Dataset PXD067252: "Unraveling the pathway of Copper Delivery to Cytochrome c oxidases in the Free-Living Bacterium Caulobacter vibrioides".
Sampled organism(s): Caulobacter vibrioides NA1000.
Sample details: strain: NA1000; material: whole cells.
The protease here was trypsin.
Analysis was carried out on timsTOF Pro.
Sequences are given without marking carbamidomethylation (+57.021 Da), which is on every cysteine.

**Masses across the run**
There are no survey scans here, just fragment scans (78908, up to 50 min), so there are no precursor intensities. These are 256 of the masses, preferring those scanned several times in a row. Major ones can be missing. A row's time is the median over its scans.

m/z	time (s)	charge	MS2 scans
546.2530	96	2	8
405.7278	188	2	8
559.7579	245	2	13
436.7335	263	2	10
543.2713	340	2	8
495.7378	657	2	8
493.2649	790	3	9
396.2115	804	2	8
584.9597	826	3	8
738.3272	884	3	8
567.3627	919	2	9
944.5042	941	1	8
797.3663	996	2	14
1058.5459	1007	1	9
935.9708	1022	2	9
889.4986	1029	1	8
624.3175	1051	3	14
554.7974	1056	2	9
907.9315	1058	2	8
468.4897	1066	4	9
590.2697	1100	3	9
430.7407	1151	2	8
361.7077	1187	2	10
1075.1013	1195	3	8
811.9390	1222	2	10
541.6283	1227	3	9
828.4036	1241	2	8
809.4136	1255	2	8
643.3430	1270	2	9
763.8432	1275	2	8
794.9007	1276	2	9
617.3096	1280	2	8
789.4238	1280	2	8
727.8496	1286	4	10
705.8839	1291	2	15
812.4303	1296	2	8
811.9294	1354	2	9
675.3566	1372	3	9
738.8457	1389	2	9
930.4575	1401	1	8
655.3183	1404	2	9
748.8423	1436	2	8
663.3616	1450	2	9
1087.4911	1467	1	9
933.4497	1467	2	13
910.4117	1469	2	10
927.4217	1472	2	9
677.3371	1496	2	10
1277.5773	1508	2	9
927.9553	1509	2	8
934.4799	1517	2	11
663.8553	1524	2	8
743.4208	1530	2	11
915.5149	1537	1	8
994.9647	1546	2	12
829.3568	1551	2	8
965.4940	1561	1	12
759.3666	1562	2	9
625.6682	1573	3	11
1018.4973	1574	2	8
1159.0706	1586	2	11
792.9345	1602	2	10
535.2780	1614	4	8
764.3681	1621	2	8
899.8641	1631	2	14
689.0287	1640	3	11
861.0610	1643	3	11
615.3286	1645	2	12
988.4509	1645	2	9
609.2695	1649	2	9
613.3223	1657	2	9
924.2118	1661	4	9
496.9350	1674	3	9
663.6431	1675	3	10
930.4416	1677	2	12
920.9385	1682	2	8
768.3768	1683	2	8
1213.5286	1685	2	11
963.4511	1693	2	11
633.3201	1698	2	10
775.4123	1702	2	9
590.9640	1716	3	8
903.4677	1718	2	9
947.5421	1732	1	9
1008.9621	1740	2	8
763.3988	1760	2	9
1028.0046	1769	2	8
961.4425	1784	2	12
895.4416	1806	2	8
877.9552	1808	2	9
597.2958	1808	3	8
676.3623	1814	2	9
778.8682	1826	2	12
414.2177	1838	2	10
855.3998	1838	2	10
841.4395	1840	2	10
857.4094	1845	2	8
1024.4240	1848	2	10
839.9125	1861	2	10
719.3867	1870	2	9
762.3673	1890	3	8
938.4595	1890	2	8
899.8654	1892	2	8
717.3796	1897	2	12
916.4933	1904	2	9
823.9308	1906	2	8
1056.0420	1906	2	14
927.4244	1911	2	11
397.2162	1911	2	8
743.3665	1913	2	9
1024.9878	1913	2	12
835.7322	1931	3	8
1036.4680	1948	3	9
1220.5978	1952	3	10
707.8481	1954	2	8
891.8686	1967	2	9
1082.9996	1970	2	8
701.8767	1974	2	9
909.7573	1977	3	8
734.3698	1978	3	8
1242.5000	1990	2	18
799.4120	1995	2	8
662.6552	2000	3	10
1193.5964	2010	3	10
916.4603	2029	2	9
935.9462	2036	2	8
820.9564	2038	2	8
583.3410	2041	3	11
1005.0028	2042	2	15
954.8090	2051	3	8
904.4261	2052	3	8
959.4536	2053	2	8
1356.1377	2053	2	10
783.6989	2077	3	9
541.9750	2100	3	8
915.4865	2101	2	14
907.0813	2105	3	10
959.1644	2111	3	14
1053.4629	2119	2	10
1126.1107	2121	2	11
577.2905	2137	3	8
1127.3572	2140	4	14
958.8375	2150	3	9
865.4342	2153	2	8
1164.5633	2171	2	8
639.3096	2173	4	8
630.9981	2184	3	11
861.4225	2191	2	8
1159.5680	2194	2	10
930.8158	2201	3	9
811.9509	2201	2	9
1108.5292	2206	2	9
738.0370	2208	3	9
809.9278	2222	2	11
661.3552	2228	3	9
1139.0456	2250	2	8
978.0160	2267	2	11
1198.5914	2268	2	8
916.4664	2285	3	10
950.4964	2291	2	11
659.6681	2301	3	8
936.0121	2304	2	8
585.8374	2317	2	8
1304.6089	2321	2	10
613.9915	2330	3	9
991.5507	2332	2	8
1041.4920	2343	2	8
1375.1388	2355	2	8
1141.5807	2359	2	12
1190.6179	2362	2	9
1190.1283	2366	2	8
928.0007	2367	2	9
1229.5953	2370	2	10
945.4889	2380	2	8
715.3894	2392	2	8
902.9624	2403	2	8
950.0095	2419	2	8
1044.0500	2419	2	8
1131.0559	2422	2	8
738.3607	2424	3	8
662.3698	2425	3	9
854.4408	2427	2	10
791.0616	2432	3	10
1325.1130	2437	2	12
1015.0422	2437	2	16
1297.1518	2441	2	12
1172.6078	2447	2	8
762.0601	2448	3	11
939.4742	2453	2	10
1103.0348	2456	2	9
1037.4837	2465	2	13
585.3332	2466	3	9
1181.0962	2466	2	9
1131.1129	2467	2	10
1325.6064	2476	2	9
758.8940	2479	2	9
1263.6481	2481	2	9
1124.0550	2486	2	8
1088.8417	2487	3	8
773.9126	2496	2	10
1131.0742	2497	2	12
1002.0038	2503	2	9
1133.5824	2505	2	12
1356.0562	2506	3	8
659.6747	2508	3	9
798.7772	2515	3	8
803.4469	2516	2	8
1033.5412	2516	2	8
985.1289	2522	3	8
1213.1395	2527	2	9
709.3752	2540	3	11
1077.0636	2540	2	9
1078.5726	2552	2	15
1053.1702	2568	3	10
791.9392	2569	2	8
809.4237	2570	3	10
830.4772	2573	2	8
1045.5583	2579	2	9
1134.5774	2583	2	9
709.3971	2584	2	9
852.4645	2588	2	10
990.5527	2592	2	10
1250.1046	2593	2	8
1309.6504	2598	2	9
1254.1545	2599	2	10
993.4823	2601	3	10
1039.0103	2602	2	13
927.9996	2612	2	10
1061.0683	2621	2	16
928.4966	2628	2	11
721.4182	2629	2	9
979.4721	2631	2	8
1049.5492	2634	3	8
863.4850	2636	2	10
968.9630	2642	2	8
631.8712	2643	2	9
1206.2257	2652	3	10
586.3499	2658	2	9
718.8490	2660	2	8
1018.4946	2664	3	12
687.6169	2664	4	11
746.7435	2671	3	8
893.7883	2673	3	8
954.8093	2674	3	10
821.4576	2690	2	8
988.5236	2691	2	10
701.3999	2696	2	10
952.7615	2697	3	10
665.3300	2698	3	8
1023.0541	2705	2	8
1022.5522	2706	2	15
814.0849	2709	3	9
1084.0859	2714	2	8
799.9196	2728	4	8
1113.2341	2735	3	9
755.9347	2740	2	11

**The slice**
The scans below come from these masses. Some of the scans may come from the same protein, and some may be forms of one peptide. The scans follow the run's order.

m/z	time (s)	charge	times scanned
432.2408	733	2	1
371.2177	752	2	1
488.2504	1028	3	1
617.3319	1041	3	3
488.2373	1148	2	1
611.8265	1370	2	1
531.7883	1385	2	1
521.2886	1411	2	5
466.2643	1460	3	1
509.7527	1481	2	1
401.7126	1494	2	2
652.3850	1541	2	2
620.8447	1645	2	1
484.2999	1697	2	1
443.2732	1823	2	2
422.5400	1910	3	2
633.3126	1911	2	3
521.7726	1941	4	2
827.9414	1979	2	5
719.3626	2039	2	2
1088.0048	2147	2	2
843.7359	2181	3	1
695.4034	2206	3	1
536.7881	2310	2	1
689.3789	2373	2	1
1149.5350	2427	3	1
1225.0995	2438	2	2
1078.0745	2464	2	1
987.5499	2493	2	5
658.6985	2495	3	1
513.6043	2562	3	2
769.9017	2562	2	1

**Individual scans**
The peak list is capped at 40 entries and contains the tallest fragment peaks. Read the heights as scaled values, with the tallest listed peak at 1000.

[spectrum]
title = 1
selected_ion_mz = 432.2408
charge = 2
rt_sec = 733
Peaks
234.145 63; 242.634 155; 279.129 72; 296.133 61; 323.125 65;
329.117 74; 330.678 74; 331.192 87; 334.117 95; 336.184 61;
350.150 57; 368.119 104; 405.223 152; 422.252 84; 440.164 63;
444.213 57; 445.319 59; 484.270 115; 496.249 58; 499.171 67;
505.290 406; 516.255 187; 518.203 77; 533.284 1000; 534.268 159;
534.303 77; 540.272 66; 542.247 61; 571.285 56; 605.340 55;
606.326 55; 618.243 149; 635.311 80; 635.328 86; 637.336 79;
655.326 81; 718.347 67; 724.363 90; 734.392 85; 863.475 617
Peak labels: 234.145 (y2 +SK), 331.192 (y3 +P), 606.326 (y5 +FQ), 405.223 (b3 +RTF), 533.284 (b4 +Q), 516.255 (b4-NH3), 505.290 (a4), 863.475 (prec)
Peptide matches:
  RTFQPSK, 95%

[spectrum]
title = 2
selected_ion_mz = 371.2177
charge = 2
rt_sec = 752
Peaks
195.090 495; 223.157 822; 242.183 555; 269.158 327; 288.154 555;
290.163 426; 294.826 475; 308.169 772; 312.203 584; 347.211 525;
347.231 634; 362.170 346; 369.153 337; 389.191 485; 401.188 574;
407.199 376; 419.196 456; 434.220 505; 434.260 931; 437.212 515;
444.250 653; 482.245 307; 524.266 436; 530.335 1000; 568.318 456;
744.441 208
Peak labels: 347.231 (y3 +SLK), 434.260 (y4 +S), 195.090 (b2 +GH), 308.169 (b3 +I), 290.163 (b3-H2O), 288.154 (internal-ISS)
Peptide matches:
  GHISSLK, 95%

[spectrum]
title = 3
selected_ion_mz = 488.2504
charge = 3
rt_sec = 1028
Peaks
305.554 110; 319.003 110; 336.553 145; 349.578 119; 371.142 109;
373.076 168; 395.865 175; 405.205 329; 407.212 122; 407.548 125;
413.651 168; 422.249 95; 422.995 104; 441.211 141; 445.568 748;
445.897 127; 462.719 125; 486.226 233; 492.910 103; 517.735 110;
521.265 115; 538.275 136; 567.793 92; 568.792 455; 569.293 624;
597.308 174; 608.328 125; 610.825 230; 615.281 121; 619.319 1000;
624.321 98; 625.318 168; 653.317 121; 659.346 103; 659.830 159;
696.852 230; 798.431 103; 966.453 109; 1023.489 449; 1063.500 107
Peak labels: 538.275 (y4), 405.205 (y6++ +RD), 462.719 (y7++ +D), 1023.489 (y8 +V), 568.792 (y9++ +I), 619.319 (y10++ +T), 445.568 (y11+++ +P), 569.293 (y9++ iso1)
Peptide matches:
  AGPTIVDRDEHPR, 99%

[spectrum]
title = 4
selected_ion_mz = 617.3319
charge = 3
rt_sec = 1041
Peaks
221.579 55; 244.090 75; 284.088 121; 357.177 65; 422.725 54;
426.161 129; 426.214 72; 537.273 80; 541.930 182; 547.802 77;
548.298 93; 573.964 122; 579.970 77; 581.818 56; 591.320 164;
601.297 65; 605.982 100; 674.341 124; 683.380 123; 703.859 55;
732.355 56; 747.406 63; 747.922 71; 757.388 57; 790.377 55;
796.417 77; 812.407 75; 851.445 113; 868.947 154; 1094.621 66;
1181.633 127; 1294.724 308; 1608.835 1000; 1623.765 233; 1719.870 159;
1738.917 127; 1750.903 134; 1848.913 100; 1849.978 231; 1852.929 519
Peak labels: 547.802 (y12++), 1181.633 (y13 +S), 591.320 (y13++), 1294.724 (y14 +I), 683.380 (y15++ +A), 747.406 (y17++ +GA), 1608.835 (y18 +D), 868.947 (y19++ +Q), 357.177 (b3 +IQD), 548.298 (b12++), 796.417 (y18-NH3++), 1719.870 (y19-NH3), 1849.978 (prec)
Peptide matches:
  IQDGAAISGGKPGGPKPDGK, 90%

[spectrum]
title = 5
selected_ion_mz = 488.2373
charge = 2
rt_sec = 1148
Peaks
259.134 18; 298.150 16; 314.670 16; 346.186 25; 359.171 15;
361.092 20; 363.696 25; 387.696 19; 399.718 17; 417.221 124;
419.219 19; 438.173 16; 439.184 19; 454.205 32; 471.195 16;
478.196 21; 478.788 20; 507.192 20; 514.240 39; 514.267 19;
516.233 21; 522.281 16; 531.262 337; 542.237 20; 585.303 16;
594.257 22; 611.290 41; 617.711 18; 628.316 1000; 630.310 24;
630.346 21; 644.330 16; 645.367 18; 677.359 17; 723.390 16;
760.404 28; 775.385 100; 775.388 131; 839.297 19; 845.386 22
Peak labels: 346.186 (y3 +NGR), 417.221 (y4 +A), 531.262 (y5 +N), 628.316 (y6 +P), 775.385 (y7 +F), 514.240 (y5-NH3), 611.290 (y6-NH3), 359.171 (internal-FPN), 454.205 (internal-PNANG)
Peptide matches:
  AEFPNANGR, 99%

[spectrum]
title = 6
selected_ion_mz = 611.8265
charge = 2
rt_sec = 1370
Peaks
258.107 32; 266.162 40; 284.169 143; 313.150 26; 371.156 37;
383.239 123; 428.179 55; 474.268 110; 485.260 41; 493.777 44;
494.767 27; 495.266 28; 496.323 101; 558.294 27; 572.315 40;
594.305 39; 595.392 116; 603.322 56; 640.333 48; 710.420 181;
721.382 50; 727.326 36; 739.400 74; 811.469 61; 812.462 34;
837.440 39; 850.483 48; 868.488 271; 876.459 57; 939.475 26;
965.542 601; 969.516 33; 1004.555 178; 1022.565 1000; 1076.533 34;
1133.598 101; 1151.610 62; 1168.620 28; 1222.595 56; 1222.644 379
Peak labels: 965.542 (y9), 1022.565 (y10 +G), 1151.610 (y11 +E), 258.107 (b3 +AEG), 876.459 (b9), 474.268 (y9-H2O++), 1004.555 (y10-H2O), 1133.598 (y11-H2O), 1222.644 (prec)
Peptide matches:
  AEGVFTLSAATR, 85%

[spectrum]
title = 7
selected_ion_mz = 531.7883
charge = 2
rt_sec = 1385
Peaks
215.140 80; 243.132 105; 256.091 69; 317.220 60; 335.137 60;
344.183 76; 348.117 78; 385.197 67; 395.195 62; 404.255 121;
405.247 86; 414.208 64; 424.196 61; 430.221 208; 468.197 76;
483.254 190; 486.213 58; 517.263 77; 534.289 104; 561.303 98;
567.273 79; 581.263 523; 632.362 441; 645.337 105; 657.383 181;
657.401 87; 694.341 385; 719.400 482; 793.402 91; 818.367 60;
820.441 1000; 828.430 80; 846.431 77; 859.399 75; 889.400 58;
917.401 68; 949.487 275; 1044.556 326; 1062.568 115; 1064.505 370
Peak labels: 317.220 (y3 +VAK), 404.255 (y4 +S), 632.362 (y6 +VE), 719.400 (y7 +S), 820.441 (y8 +T), 949.487 (y9 +E), 243.132 (b2 +LE), 344.183 (b3 +T), 215.140 (a2), 1062.568 (prec)
Peptide matches:
  LETSVESVAK, 99%

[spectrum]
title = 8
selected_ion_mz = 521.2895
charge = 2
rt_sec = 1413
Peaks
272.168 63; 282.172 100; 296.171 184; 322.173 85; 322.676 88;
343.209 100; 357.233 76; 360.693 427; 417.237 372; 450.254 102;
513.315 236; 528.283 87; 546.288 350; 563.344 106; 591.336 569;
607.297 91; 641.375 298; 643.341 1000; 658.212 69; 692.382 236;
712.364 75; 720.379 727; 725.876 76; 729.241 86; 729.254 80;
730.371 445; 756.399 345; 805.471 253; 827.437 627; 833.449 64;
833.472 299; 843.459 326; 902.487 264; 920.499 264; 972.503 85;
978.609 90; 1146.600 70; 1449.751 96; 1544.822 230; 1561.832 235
Peak labels: 272.168 (y2 +PR), 343.209 (y3 +A), 513.315 (y5 +GI), 641.375 (y6 +Q), 756.399 (y7 +D), 827.437 (y8 +A)
Peptide matches:
  TLADQGIAPR, 99%
Likely co-fragmented peptide: LSRPHELSPELER (3+), giving 546.288 (y4), 591.336 (b5), 643.341 (y5), 720.379 (b6), 730.371 (y6), 843.459 (y7), 920.499 (b8), 972.503 (y8), 1449.751 (y12)

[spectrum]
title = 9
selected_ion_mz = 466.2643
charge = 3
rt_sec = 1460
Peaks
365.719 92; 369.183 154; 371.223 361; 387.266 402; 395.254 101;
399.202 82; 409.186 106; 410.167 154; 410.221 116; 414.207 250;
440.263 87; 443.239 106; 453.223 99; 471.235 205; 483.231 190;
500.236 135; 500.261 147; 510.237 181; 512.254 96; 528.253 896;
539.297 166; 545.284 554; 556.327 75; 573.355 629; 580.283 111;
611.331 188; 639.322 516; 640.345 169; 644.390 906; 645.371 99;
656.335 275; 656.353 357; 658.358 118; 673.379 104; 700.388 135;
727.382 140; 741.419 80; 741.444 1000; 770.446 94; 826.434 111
Peak labels: 387.266 (y3 +LVR), 573.355 (y4 +W), 644.390 (y5 +A), 741.444 (y6 +P), 371.223 (y6++), 414.207 (b4), 471.235 (b5 +G), 528.253 (b6 +G), 656.353 (b7 +K), 556.327 (y4-NH3), 453.223 (b5-H2O), 510.237 (b6-H2O), 639.322 (b7-NH3), 443.239 (a5), 500.261 (a6)
Peptide matches:
  RAGEGGKPAWLVR, 99%

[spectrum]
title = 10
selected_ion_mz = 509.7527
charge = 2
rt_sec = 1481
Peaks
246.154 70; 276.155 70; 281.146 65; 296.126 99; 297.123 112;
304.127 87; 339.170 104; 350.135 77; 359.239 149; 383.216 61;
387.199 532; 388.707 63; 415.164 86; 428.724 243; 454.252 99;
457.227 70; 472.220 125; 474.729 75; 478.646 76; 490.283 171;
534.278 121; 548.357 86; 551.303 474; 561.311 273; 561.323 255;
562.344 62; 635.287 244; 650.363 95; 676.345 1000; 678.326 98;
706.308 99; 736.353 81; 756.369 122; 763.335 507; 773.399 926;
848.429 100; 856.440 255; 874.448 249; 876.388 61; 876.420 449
Peak labels: 246.154 (y2 +AR), 359.239 (y3 +L), 490.283 (y4 +M), 561.323 (y5 +A), 676.345 (y6 +D), 773.399 (y7 +P), 387.199 (y7++), 874.448 (y8 +T), 756.369 (y7-NH3), 856.440 (y8-H2O), 428.724 (y8-H2O++), 415.164 (internal-PDAM)
Peptide matches:
  GSTPDAMLAR, 99%

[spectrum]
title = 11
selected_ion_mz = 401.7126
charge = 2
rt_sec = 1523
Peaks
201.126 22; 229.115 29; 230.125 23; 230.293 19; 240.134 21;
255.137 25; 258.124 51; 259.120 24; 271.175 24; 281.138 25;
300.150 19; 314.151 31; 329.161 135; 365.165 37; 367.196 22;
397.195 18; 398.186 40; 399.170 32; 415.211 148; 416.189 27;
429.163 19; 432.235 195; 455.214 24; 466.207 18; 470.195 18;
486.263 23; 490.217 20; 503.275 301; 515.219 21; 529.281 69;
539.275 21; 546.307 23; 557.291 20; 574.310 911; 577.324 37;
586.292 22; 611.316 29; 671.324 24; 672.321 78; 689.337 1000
Peak labels: 432.235 (y3 +WAR), 503.275 (y4 +A), 574.310 (y5 +A), 689.337 (y6 +D), 229.115 (b2 +ID), 300.150 (b3 +A), 415.211 (y3-NH3), 557.291 (y5-NH3), 671.324 (y6-H2O), 672.321 (y6-NH3), 201.126 (a2), 258.124 (internal-AW), 329.161 (internal-AAW)
Peptide matches:
  IDAAWAR, 95%

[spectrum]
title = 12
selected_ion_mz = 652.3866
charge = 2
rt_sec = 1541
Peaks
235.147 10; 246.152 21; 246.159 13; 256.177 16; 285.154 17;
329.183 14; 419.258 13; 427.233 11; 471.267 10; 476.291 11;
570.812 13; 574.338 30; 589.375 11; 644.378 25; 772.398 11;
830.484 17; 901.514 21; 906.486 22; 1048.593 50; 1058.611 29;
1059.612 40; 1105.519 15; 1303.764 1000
Peak labels: 246.159 (y2 +AR), 644.378 (y6), 1048.593 (y10), 574.338 (y11++ +V), 256.177 (b2 +RV), 830.484 (b8), 1058.611 (b10 +LD), 1303.764 (prec)
Peptide matches:
  RVPAHVLGLDAR, 90%

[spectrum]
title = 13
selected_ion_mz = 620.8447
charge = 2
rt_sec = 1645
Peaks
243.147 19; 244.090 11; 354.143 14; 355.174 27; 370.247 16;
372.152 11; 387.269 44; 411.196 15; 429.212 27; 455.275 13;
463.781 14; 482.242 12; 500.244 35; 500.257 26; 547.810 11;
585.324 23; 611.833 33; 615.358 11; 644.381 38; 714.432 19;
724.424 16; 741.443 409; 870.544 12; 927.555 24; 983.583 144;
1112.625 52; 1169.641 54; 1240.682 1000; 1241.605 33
Against scan 9, the neutral mass is about 156.10 Da lighter. The peaks in common include scan 9's y3, y5 and y6. Shifted by that mass: that scan's b6 to 372.152 (b5 here), b7 to 500.244 (b6 here).
Peak labels: 387.269 (y3 +LVR), 644.381 (y5 +AW), 741.443 (y6 +P), 463.781 (y8++ +GK), 983.583 (y9 +G), 1112.625 (y10 +E), 1169.641 (y11 +G), 585.324 (y11++), 372.152 (b5), 500.244 (b6 +K), 370.247 (y3-NH3), 724.424 (y6-NH3), 455.275 (y8-NH3++), 547.810 (y10-H2O++), 354.143 (b5-H2O), 482.242 (b6-H2O), 611.833 (prec-H2O++), 1240.682 (prec), 355.174 (internal-PAW)
Peptide matches:
  AGEGGKPAWLVR, 99%

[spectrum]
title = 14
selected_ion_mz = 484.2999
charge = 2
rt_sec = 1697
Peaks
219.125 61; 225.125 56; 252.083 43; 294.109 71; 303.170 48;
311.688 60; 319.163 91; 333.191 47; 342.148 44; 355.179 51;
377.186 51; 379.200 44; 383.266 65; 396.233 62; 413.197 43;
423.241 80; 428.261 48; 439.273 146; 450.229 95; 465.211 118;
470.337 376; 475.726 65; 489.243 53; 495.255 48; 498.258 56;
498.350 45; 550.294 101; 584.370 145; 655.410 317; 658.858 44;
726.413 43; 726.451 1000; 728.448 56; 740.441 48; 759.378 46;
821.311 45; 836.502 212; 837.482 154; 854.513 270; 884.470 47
Peak labels: 470.337 (y4), 584.370 (y5 +N), 655.410 (y6 +A), 726.451 (y7 +A), 854.513 (y8 +Q), 498.258 (b5), 837.482 (y8-NH3), 225.125 (b2-NH3)
Peptide matches:
  IQAANPILK, 99%

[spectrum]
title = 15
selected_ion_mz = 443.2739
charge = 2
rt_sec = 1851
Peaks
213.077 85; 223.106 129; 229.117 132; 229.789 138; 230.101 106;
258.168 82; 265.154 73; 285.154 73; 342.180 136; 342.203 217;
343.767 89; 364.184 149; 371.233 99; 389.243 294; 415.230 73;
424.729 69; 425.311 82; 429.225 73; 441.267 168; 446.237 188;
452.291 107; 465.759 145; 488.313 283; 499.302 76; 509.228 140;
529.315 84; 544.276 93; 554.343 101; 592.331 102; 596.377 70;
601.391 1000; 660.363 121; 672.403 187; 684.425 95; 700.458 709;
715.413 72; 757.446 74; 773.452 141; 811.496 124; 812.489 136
Peak labels: 389.243 (y3 +ELK), 488.313 (y4 +V), 601.391 (y5 +L), 700.458 (y6 +V), 285.154 (b3 +GQV), 371.233 (y3-H2O), 811.496 (y7-NH3), 229.117 (internal-VE), 342.203 (internal-LVE), 441.267 (internal-VLVE)
Peptide matches:
  GQVLVELK, 98%

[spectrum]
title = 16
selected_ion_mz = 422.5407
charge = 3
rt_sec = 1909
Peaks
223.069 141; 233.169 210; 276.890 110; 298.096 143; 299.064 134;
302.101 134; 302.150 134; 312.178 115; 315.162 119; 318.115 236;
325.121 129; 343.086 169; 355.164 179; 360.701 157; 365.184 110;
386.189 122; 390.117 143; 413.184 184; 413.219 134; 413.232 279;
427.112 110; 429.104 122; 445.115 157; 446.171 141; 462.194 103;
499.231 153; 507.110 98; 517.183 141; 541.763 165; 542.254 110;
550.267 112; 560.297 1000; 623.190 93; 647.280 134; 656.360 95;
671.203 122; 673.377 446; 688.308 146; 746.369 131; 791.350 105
Peak labels: 312.178 (y2 +HR), 413.219 (y3 +T), 560.297 (y4 +F), 673.377 (y5 +L), 462.194 (b4), 656.360 (y5-NH3), 688.308 (b6-H2O), 302.150 (internal-GML), 446.171 (internal-QEGM)
Peptide matches:
  FQEGMLFTHR, 99%

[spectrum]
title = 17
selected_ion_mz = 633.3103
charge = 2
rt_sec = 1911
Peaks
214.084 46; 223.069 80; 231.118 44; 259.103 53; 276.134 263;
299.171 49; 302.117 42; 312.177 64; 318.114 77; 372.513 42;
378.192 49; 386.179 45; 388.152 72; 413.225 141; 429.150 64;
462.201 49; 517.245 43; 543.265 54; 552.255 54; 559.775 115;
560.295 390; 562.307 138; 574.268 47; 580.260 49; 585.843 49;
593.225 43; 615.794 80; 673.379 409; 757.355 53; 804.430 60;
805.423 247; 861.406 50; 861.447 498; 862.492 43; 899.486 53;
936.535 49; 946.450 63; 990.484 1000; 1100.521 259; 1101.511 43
Same neutral mass as scan 16, at another charge and at about the same time. The peaks in common include that scan's b4, y2, y3, y4 and y5.
Peak labels: 312.177 (y2 +HR), 413.225 (y3 +T), 560.295 (y4 +F), 673.379 (y5 +L), 804.430 (y6 +M), 861.447 (y7 +G), 990.484 (y8 +E), 559.775 (y9++ +Q), 276.134 (b2 +FQ), 462.201 (b4 +EG), 543.265 (y4-NH3), 1100.521 (y9-H2O), 1101.511 (y9-NH3), 259.103 (b2-NH3), 388.152 (b3-NH3), 318.114 (internal-EGM)
Peptide matches:
  FQEGMLFTHR, 99%

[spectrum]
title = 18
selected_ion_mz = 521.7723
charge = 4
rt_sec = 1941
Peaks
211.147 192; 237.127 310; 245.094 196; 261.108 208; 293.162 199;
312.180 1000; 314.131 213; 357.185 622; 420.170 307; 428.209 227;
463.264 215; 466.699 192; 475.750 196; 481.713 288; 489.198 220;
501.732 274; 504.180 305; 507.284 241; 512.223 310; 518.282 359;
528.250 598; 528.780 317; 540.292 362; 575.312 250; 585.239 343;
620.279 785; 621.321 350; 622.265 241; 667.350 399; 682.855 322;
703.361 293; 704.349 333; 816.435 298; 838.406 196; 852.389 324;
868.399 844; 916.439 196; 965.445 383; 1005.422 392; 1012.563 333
Peak labels: 312.180 (y2 +HR), 540.292 (y4 +LD), 703.361 (y5 +Y), 816.435 (y6 +L), 1012.563 (y8 +PV), 575.312 (y9++ +H), 667.350 (y11++ +SP), 838.406 (b8), 420.170 (b4-H2O), 261.108 (b5-H2O++), 620.279 (b6-H2O), 528.250 (b10-NH3++), 682.855 (b13-NH3++)
Peptide matches:
  QGHDTVLSPHPVLYLDHR, 90%

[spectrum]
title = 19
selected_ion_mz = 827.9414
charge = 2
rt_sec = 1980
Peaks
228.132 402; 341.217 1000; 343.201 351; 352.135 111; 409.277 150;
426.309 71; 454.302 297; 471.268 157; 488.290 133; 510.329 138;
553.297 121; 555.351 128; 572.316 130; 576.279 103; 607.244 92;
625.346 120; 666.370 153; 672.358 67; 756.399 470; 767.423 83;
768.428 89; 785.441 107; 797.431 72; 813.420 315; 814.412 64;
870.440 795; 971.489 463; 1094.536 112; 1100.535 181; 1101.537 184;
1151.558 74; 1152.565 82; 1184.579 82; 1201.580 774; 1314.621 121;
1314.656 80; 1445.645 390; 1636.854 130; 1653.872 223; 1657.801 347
Peak labels: 471.268 (y5), 572.316 (y6 +T), 756.399 (y8 +PS), 813.420 (y9 +G), 870.440 (y10 +G), 971.489 (y11 +T), 1100.535 (y12 +E), 1201.580 (y13 +T), 1314.656 (y14 +I), 228.132 (b2 +IN), 341.217 (b3 +L), 454.302 (b4 +I), 555.351 (b5 +T), 785.441 (b7 +ET), 767.423 (b7-H2O), 426.309 (a4), 1101.537 (y12 iso1)
Peptide matches:
  INLITETGGPSTGAAPR, 99%

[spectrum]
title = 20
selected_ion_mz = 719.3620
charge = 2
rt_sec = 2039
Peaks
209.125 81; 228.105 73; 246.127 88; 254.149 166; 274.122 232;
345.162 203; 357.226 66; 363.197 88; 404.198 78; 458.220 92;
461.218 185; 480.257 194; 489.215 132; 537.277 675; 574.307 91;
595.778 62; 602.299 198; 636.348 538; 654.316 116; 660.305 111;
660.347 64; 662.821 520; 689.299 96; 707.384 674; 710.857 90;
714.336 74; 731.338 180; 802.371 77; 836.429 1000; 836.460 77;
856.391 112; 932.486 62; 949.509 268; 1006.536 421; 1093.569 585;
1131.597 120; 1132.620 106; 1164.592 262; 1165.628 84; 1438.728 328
Peak labels: 480.257 (y4), 537.277 (y5 +G), 636.348 (y6 +V), 707.384 (y7 +A), 836.429 (y8 +E), 949.509 (y9 +L), 1006.536 (y10 +G), 1093.569 (y11 +S), 1164.592 (y12 +A), 662.821 (y13++ +C), 274.122 (b2 +LC), 345.162 (b3 +A), 489.215 (b5 +SG), 602.299 (b6 +L), 731.338 (b7 +E), 802.371 (b8 +A), 932.486 (y9-NH3), 654.316 (y13-NH3++), 246.127 (a2), 461.218 (a5), 710.857 (prec-NH3++)
Peptide matches:
  LCASGLEAVGYAAR, 99%

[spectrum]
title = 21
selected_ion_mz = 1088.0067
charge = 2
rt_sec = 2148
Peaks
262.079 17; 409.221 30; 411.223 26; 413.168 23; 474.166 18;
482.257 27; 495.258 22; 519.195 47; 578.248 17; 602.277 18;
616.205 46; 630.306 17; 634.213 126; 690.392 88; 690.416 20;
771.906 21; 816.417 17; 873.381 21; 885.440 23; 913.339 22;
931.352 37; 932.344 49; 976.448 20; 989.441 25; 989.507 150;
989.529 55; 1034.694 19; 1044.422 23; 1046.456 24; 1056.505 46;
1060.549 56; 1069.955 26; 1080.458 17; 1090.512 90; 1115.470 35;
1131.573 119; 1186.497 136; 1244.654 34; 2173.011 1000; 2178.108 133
Peak labels: 409.221 (y3 +YAR), 690.392 (y6 +PAL), 989.507 (y9 +PSD), 1060.549 (y10 +A), 1131.573 (y11 +A), 1244.654 (y12 +I), 519.195 (b5), 634.213 (b6 +D), 931.352 (b9 +PAE), 1044.422 (b10 +I), 1115.470 (b11 +A), 1186.497 (b12 +A), 616.205 (b6-H2O), 913.339 (b9-H2O), 411.223 (internal-PAEI), 413.168 (internal-DPAE)
Peptide matches:
  M[Oxidation]NADADPAEIAAPSDPALYAR, 90%

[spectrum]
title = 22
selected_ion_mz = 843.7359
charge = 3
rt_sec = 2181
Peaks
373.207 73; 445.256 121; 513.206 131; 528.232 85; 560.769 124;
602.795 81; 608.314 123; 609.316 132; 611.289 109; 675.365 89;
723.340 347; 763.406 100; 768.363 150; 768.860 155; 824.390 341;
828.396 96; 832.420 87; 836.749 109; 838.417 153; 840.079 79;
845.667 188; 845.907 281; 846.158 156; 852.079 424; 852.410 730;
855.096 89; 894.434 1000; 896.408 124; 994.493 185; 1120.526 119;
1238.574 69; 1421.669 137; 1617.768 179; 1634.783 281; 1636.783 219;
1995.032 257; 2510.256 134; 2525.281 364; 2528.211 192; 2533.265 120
Peak labels: 445.256 (y4), 608.314 (y5 +Y), 723.340 (y6 +D), 824.390 (y7 +T), 994.493 (y9 +VA), 763.406 (b7), 894.434 (b8 +M), 1120.526 (b10 +PE), 560.769 (b10++), 611.289 (b11++ +T), 1421.669 (b13 +AE), 768.363 (b14++ +N), 1634.783 (b15 +V), 1617.768 (b15-NH3), 528.232 (internal-PETAE), 768.860 (b14++ iso1)
Peptide matches:
  KLYGVDSMPETAENVATDYGVNR, 99%

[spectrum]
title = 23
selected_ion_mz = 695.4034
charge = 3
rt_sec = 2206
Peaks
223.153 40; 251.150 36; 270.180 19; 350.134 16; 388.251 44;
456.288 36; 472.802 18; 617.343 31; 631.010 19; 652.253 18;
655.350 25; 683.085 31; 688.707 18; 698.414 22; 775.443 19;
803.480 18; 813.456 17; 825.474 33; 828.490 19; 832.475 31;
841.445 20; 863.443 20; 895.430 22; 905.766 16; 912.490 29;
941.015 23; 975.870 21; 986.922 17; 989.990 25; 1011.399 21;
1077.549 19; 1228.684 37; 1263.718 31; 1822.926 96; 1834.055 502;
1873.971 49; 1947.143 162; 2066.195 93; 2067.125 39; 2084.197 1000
Peak labels: 456.288 (y4), 698.414 (y6 +LE), 655.350 (y12++), 832.475 (y15++ +VVR), 1834.055 (y17 +GL), 1947.143 (y18 +L), 251.150 (b2 +HL), 388.251 (b7++), 223.153 (a2), 2084.197 (prec), 270.180 (internal-GLV)
Peptide matches:
  HLGLVVRPAQSVELEPLAR, 90%

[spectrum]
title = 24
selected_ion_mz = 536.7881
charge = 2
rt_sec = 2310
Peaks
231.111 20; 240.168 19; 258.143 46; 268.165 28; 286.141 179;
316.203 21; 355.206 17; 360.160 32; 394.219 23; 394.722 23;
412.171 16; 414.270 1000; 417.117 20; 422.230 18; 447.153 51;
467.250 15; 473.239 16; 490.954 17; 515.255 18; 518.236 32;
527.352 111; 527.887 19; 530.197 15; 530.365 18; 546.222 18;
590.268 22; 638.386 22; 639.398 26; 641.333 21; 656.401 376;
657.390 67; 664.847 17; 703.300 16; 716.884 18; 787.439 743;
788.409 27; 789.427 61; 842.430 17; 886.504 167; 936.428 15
Peak labels: 414.270 (y4), 527.352 (y5 +I), 656.401 (y6 +E), 787.439 (y7 +M), 394.219 (y7++), 886.504 (y8 +V), 286.141 (b3 +DAV), 546.222 (b5 +ME), 638.386 (y6-H2O), 258.143 (a3), 268.165 (internal-IPG), 360.160 (internal-VME), 473.239 (internal-VMEI), 394.722 (y7++ iso1)
Peptide matches:
  DAVMEIPGLK, 99%

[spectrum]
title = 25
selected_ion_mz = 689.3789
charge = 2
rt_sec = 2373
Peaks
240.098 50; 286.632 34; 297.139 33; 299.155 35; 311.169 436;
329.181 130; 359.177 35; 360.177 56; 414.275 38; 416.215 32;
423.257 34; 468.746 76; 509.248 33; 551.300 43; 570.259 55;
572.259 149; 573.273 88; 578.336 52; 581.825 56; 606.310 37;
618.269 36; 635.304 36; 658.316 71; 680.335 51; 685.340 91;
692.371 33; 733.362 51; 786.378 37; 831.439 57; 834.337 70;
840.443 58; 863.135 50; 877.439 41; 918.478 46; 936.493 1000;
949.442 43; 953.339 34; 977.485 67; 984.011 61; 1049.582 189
Peak labels: 578.336 (y5), 692.371 (y6 +N), 936.493 (y8 +PF), 468.746 (y8++), 1049.582 (y9 +I), 329.181 (b3 +VTQ), 311.169 (b3-H2O), 733.362 (internal-PFNFQV)
Peptide matches:
  VTQIPFNFQVGK, 90%

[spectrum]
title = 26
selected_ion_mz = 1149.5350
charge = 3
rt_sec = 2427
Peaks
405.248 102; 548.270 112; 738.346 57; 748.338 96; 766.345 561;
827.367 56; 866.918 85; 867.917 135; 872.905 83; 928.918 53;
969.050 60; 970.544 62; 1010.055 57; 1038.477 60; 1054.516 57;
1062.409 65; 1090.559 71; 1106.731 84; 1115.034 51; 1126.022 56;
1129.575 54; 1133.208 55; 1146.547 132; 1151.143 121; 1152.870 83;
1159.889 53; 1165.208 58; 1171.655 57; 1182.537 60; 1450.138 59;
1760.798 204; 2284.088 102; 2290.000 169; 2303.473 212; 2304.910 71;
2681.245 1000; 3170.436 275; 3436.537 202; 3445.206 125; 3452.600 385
Peak labels: 2681.245 (y24), 1038.477 (y28+++), 3170.436 (y29 +G), 548.270 (b5), 766.345 (b7 +SM), 748.338 (b7-H2O), 738.346 (a7)
Peptide matches:
  LYGVDSMPETAENVATDYGVNREDQDAFALR, 60%

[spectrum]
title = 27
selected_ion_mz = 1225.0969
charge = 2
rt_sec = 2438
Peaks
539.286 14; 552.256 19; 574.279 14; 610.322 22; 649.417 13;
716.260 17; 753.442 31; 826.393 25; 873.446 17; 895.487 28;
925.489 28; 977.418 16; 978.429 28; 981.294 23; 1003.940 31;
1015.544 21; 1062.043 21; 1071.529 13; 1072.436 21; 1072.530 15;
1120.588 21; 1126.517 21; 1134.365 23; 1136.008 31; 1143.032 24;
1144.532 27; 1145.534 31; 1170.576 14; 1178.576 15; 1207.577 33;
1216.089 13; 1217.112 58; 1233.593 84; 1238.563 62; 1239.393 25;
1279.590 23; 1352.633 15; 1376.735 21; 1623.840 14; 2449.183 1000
Peak labels: 977.418 (y10), 539.286 (b6), 610.322 (b7 +A), 826.393 (b9 +SE), 1072.530 (b11 +FV), 1216.089 (prec-H2O++), 2449.183 (prec)
Peptide matches:
  AEGAPIASEFVVTSISSGGDGVDQR, 60%

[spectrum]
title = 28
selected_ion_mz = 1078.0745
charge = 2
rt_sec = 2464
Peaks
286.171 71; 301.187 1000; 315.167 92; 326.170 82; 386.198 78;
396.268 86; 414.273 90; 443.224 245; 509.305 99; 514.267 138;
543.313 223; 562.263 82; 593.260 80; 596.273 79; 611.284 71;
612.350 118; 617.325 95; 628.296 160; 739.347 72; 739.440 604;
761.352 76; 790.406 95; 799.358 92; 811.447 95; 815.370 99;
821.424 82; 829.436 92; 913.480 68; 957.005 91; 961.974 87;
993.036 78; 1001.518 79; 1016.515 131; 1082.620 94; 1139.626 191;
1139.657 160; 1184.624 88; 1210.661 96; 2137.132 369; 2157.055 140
Peak labels: 301.187 (y3 +PGK), 414.273 (y4 +I), 543.313 (y5 +E), 739.440 (y7 +PV), 1082.620 (y10 +EIT), 1139.626 (y11 +G), 1210.661 (y12 +A), 315.167 (b4), 443.224 (b5 +Q), 514.267 (b6 +A), 628.296 (b7 +N), 1016.515 (b11), 611.284 (b7-NH3), 815.370 (b9-NH3), 326.170 (internal-PVE)
Peptide matches:
  TAAAQANGFLAGEITPVEIPGK, 99%

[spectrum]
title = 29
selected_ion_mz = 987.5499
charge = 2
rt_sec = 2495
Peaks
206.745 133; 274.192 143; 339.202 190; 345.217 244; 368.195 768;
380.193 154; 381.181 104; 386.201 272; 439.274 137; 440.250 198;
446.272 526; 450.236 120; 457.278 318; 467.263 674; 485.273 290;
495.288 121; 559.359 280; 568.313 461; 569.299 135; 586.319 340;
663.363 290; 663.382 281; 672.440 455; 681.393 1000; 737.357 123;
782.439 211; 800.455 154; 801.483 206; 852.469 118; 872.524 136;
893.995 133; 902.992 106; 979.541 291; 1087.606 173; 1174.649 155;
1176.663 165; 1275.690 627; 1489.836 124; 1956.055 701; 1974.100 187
Peak labels: 274.192 (y2 +VR), 446.272 (y4 +TA), 559.359 (y5 +I), 672.440 (y6 +L), 801.483 (y7 +E), 872.524 (y8 +A), 1087.606 (y10 +NT), 1174.649 (y11 +S), 1275.690 (y12 +T), 1489.836 (y14 +TI), 386.201 (b4), 485.273 (b5 +V), 586.319 (b6 +T), 800.455 (b8 +IT), 893.995 (y17-NH3++), 368.195 (b4-H2O), 467.263 (b5-H2O), 568.313 (b6-H2O), 569.299 (b6-NH3), 681.393 (b7-H2O), 782.439 (b8-H2O), 457.278 (a5), 1974.100 (prec)
Peptide matches:
  GLQSVTITSNTAELITAVR, 99%

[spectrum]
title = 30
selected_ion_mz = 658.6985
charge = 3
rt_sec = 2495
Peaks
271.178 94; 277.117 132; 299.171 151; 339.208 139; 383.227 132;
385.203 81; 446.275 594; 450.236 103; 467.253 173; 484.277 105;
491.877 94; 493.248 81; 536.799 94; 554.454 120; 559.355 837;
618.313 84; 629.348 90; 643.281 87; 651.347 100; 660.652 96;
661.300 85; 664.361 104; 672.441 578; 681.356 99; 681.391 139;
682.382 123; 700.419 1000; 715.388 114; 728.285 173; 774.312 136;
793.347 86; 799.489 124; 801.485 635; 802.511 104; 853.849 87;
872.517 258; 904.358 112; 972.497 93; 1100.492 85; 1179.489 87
Same neutral mass as scan 29, in a different charge state and at about the same time. The peaks in common include that scan's y4, y5, y6, y7 and y8.
Peak labels: 446.275 (y4), 559.355 (y5 +I), 672.441 (y6 +L), 801.485 (y7 +E), 872.517 (y8 +A), 299.171 (b3 +GLQ), 629.348 (y12-H2O++), 681.391 (b7-H2O), 682.382 (b7-NH3), 271.178 (a3)
Peptide matches:
  GLQSVTITSNTAELITAVR, 90%

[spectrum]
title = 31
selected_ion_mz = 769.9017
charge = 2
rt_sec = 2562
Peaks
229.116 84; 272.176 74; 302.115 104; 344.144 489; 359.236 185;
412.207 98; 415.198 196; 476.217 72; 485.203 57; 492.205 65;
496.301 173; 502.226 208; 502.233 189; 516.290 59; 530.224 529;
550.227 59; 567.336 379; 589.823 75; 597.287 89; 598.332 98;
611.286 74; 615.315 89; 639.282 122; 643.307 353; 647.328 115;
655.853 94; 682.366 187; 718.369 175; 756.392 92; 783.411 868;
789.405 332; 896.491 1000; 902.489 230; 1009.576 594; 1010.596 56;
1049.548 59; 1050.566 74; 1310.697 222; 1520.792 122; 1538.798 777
Peak labels: 359.236 (y3 +ALR), 496.301 (y4 +H), 567.336 (y5 +A), 682.366 (y6 +D), 783.411 (y7 +T), 896.491 (y8 +L), 1009.576 (y9 +L), 598.332 (y10++ +W), 1310.697 (y11 +D), 655.853 (y11++), 229.116 (b2 +DI), 344.144 (b3 +D), 530.224 (b4 +W), 643.307 (b5 +L), 756.392 (b6 +L), 589.823 (y10-NH3++), 647.328 (y11-NH3++), 502.226 (a4), 615.315 (a5), 1538.798 (prec), 302.115 (internal-DW), 415.198 (internal-IDW)
Peptide matches:
  DIDWLLTDAHALR, 99%
Likely co-fragmented peptide: AAYDAFIAAMNQVR (2+), giving 492.205 (b5), 516.290 (y4), 718.369 (y6), 789.405 (y7), 902.489 (y8), 1049.548 (y9)

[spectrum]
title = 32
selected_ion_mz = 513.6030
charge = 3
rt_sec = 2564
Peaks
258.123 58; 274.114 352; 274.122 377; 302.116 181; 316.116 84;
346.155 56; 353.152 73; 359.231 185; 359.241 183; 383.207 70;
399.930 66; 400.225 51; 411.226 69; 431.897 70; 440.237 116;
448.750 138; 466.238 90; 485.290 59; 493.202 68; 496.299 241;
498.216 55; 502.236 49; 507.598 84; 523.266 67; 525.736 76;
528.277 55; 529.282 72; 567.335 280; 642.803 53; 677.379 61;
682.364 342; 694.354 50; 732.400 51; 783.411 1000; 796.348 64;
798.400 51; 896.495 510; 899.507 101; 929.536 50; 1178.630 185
Same neutral mass as scan 31, at another charge and at about the same time. Recurring here: that scan's y3, y4, y5, y6, y7 and y8.
Peak labels: 359.241 (y3 +ALR), 496.299 (y4 +H), 567.335 (y5 +A), 682.364 (y6 +D), 783.411 (y7 +T), 896.495 (y8 +L), 448.750 (y8++), 383.207 (y7-H2O++), 440.237 (y8-NH3++), 1178.630 (y10-NH3), 507.598 (prec-H2O+++)
Peptide matches:
  DIDWLLTDAHALR, 99%

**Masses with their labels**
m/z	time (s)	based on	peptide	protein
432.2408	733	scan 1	RTFQPSK	rpmH
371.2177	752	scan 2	GHISSLK	beta-N-acetylhexosaminidase (A0A0H3C3S4)
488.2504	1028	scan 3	AGPTIVDRDEHPR	3-oxoadipyl-CoA thiolase (A0A0H3C9X2)
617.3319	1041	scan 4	IQDGAAISGGKPGGPKPDGK	Periplasmic multidrug efflux lipoprotein (A0A0H3C6X3)
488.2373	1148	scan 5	AEFPNANGR	Periplasmic multidrug efflux lipoprotein (A0A0H3C6X3)
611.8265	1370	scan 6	AEGVFTLSAATR	a variant or close relative of beta-N-acetylhexosaminidase (A0A0H3C3S4)
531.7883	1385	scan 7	LETSVESVAK	NAD(FAD)-utilizing dehydrogenase (A0A0H3C7P9)
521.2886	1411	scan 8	TLADQGIAPR	Periplasmic multidrug efflux lipoprotein (A0A0H3C6X3)
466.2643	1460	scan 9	RAGEGGKPAWLVR	Heme chaperone-apocytochrome heme-lyase (A0A0H3CBM0)
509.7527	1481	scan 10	GSTPDAMLAR	Inner membrane protein (A0A0H3C2N3)
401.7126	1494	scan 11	IDAAWAR	Heme chaperone-apocytochrome heme-lyase (A0A0H3CBM0)
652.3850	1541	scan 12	RVPAHVLGLDAR	PDZ domain family protein (A0A0H3C2W3)
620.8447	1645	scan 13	AGEGGKPAWLVR	Heme chaperone-apocytochrome heme-lyase (A0A0H3CBM0)
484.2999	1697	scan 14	IQAANPILK	Alkaline phosphatase (A0A0H3C7W8)
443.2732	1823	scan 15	GQVLVELK	Periplasmic multidrug efflux lipoprotein (A0A0H3C6X3)
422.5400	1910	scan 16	FQEGMLFTHR	NAD(FAD)-utilizing dehydrogenase (A0A0H3C7P9)
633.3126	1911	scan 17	FQEGMLFTHR	NAD(FAD)-utilizing dehydrogenase (A0A0H3C7P9)
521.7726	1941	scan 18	QGHDTVLSPHPVLYLDHR	beta-N-acetylhexosaminidase (A0A0H3C3S4)
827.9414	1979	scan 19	INLITETGGPSTGAAPR	tolR
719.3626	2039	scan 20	LCASGLEAVGYAAR	3-oxoadipyl-CoA thiolase (A0A0H3C9X2)
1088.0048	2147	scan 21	M[Oxidation]NADADPAEIAAPSDPALYAR	Inner membrane protein (A0A0H3C2N3)
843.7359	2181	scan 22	KLYGVDSMPETAENVATDYGVNR	3-oxoadipyl-CoA thiolase (A0A0H3C9X2)
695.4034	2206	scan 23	HLGLVVRPAQSVELEPLAR	Acetyltransferase, GNAT family (A0A0H3C7Z7)
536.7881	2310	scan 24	DAVMEIPGLK	FeS assembly SUF system protein (A0A0H3C9H0)
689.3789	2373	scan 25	VTQIPFNFQVGK	beta-N-acetylhexosaminidase (A0A0H3C3S4)
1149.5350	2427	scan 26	LYGVDSMPETAENVATDYGVNREDQDAFALR (uncertain)	3-oxoadipyl-CoA thiolase (A0A0H3C9X2), if the peptide is right
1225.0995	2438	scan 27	AEGAPIASEFVVTSISSGGDGVDQR (uncertain)	Alkaline phosphatase (A0A0H3C7W8), if the peptide is right
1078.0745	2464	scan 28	TAAAQANGFLAGEITPVEIPGK	3-oxoadipyl-CoA thiolase (A0A0H3C9X2)
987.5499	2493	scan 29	GLQSVTITSNTAELITAVR	Periplasmic multidrug efflux lipoprotein (A0A0H3C6X3)
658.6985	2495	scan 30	GLQSVTITSNTAELITAVR	Periplasmic multidrug efflux lipoprotein (A0A0H3C6X3)
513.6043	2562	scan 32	DIDWLLTDAHALR	Acetyltransferase, GNAT family (A0A0H3C7Z7)
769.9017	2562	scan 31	DIDWLLTDAHALR	Acetyltransferase, GNAT family (A0A0H3C7Z7)

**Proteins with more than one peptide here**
- Scans 2, 6, 18 and 25: 4 peptides of beta-N-acetylhexosaminidase (CCNA_00456, A0A0H3C3S4) or of its close relatives.
- Scans 3, 20, 22 and 28: 4 peptides of 3-oxoadipyl-CoA thiolase (CCNA_02490, A0A0H3C9X2). These scans cover residues 89-102, 156-178 and 192-226 of its 399 residues. Scan 26 may belong here too.
- Scans 4, 5, 8, 15, 29 and 30: 5 peptides of Periplasmic multidrug efflux lipoprotein (CCNA_01261, A0A0H3C6X3). These scans cover residues 66-84, 94-101, 128-137, 254-262 and 344-363 of its 371 residues.
- Scans 7, 16 and 17: 2 peptides of NAD(FAD)-utilizing dehydrogenase (CCNA_01545, A0A0H3C7P9). These scans cover residues 127-136 and 223-232 of its 393 residues.
- Scans 9, 11 and 13: 3 peptides of Heme chaperone-apocytochrome heme-lyase (CCNA_02848, A0A0H3CBM0). These scans cover residues 199-205 and 605-617 of its 660 residues.
- Scans 10 and 21: 2 peptides of Inner membrane protein (CCNA_00072, A0A0H3C2N3). These scans cover residues 1-21 and 221-230 of its 298 residues.
- Scans 23, 31 and 32: 2 peptides of Acetyltransferase, GNAT family (CCNA_00859, A0A0H3C7Z7). These scans cover residues 3-15 and 129-147 of its 295 residues.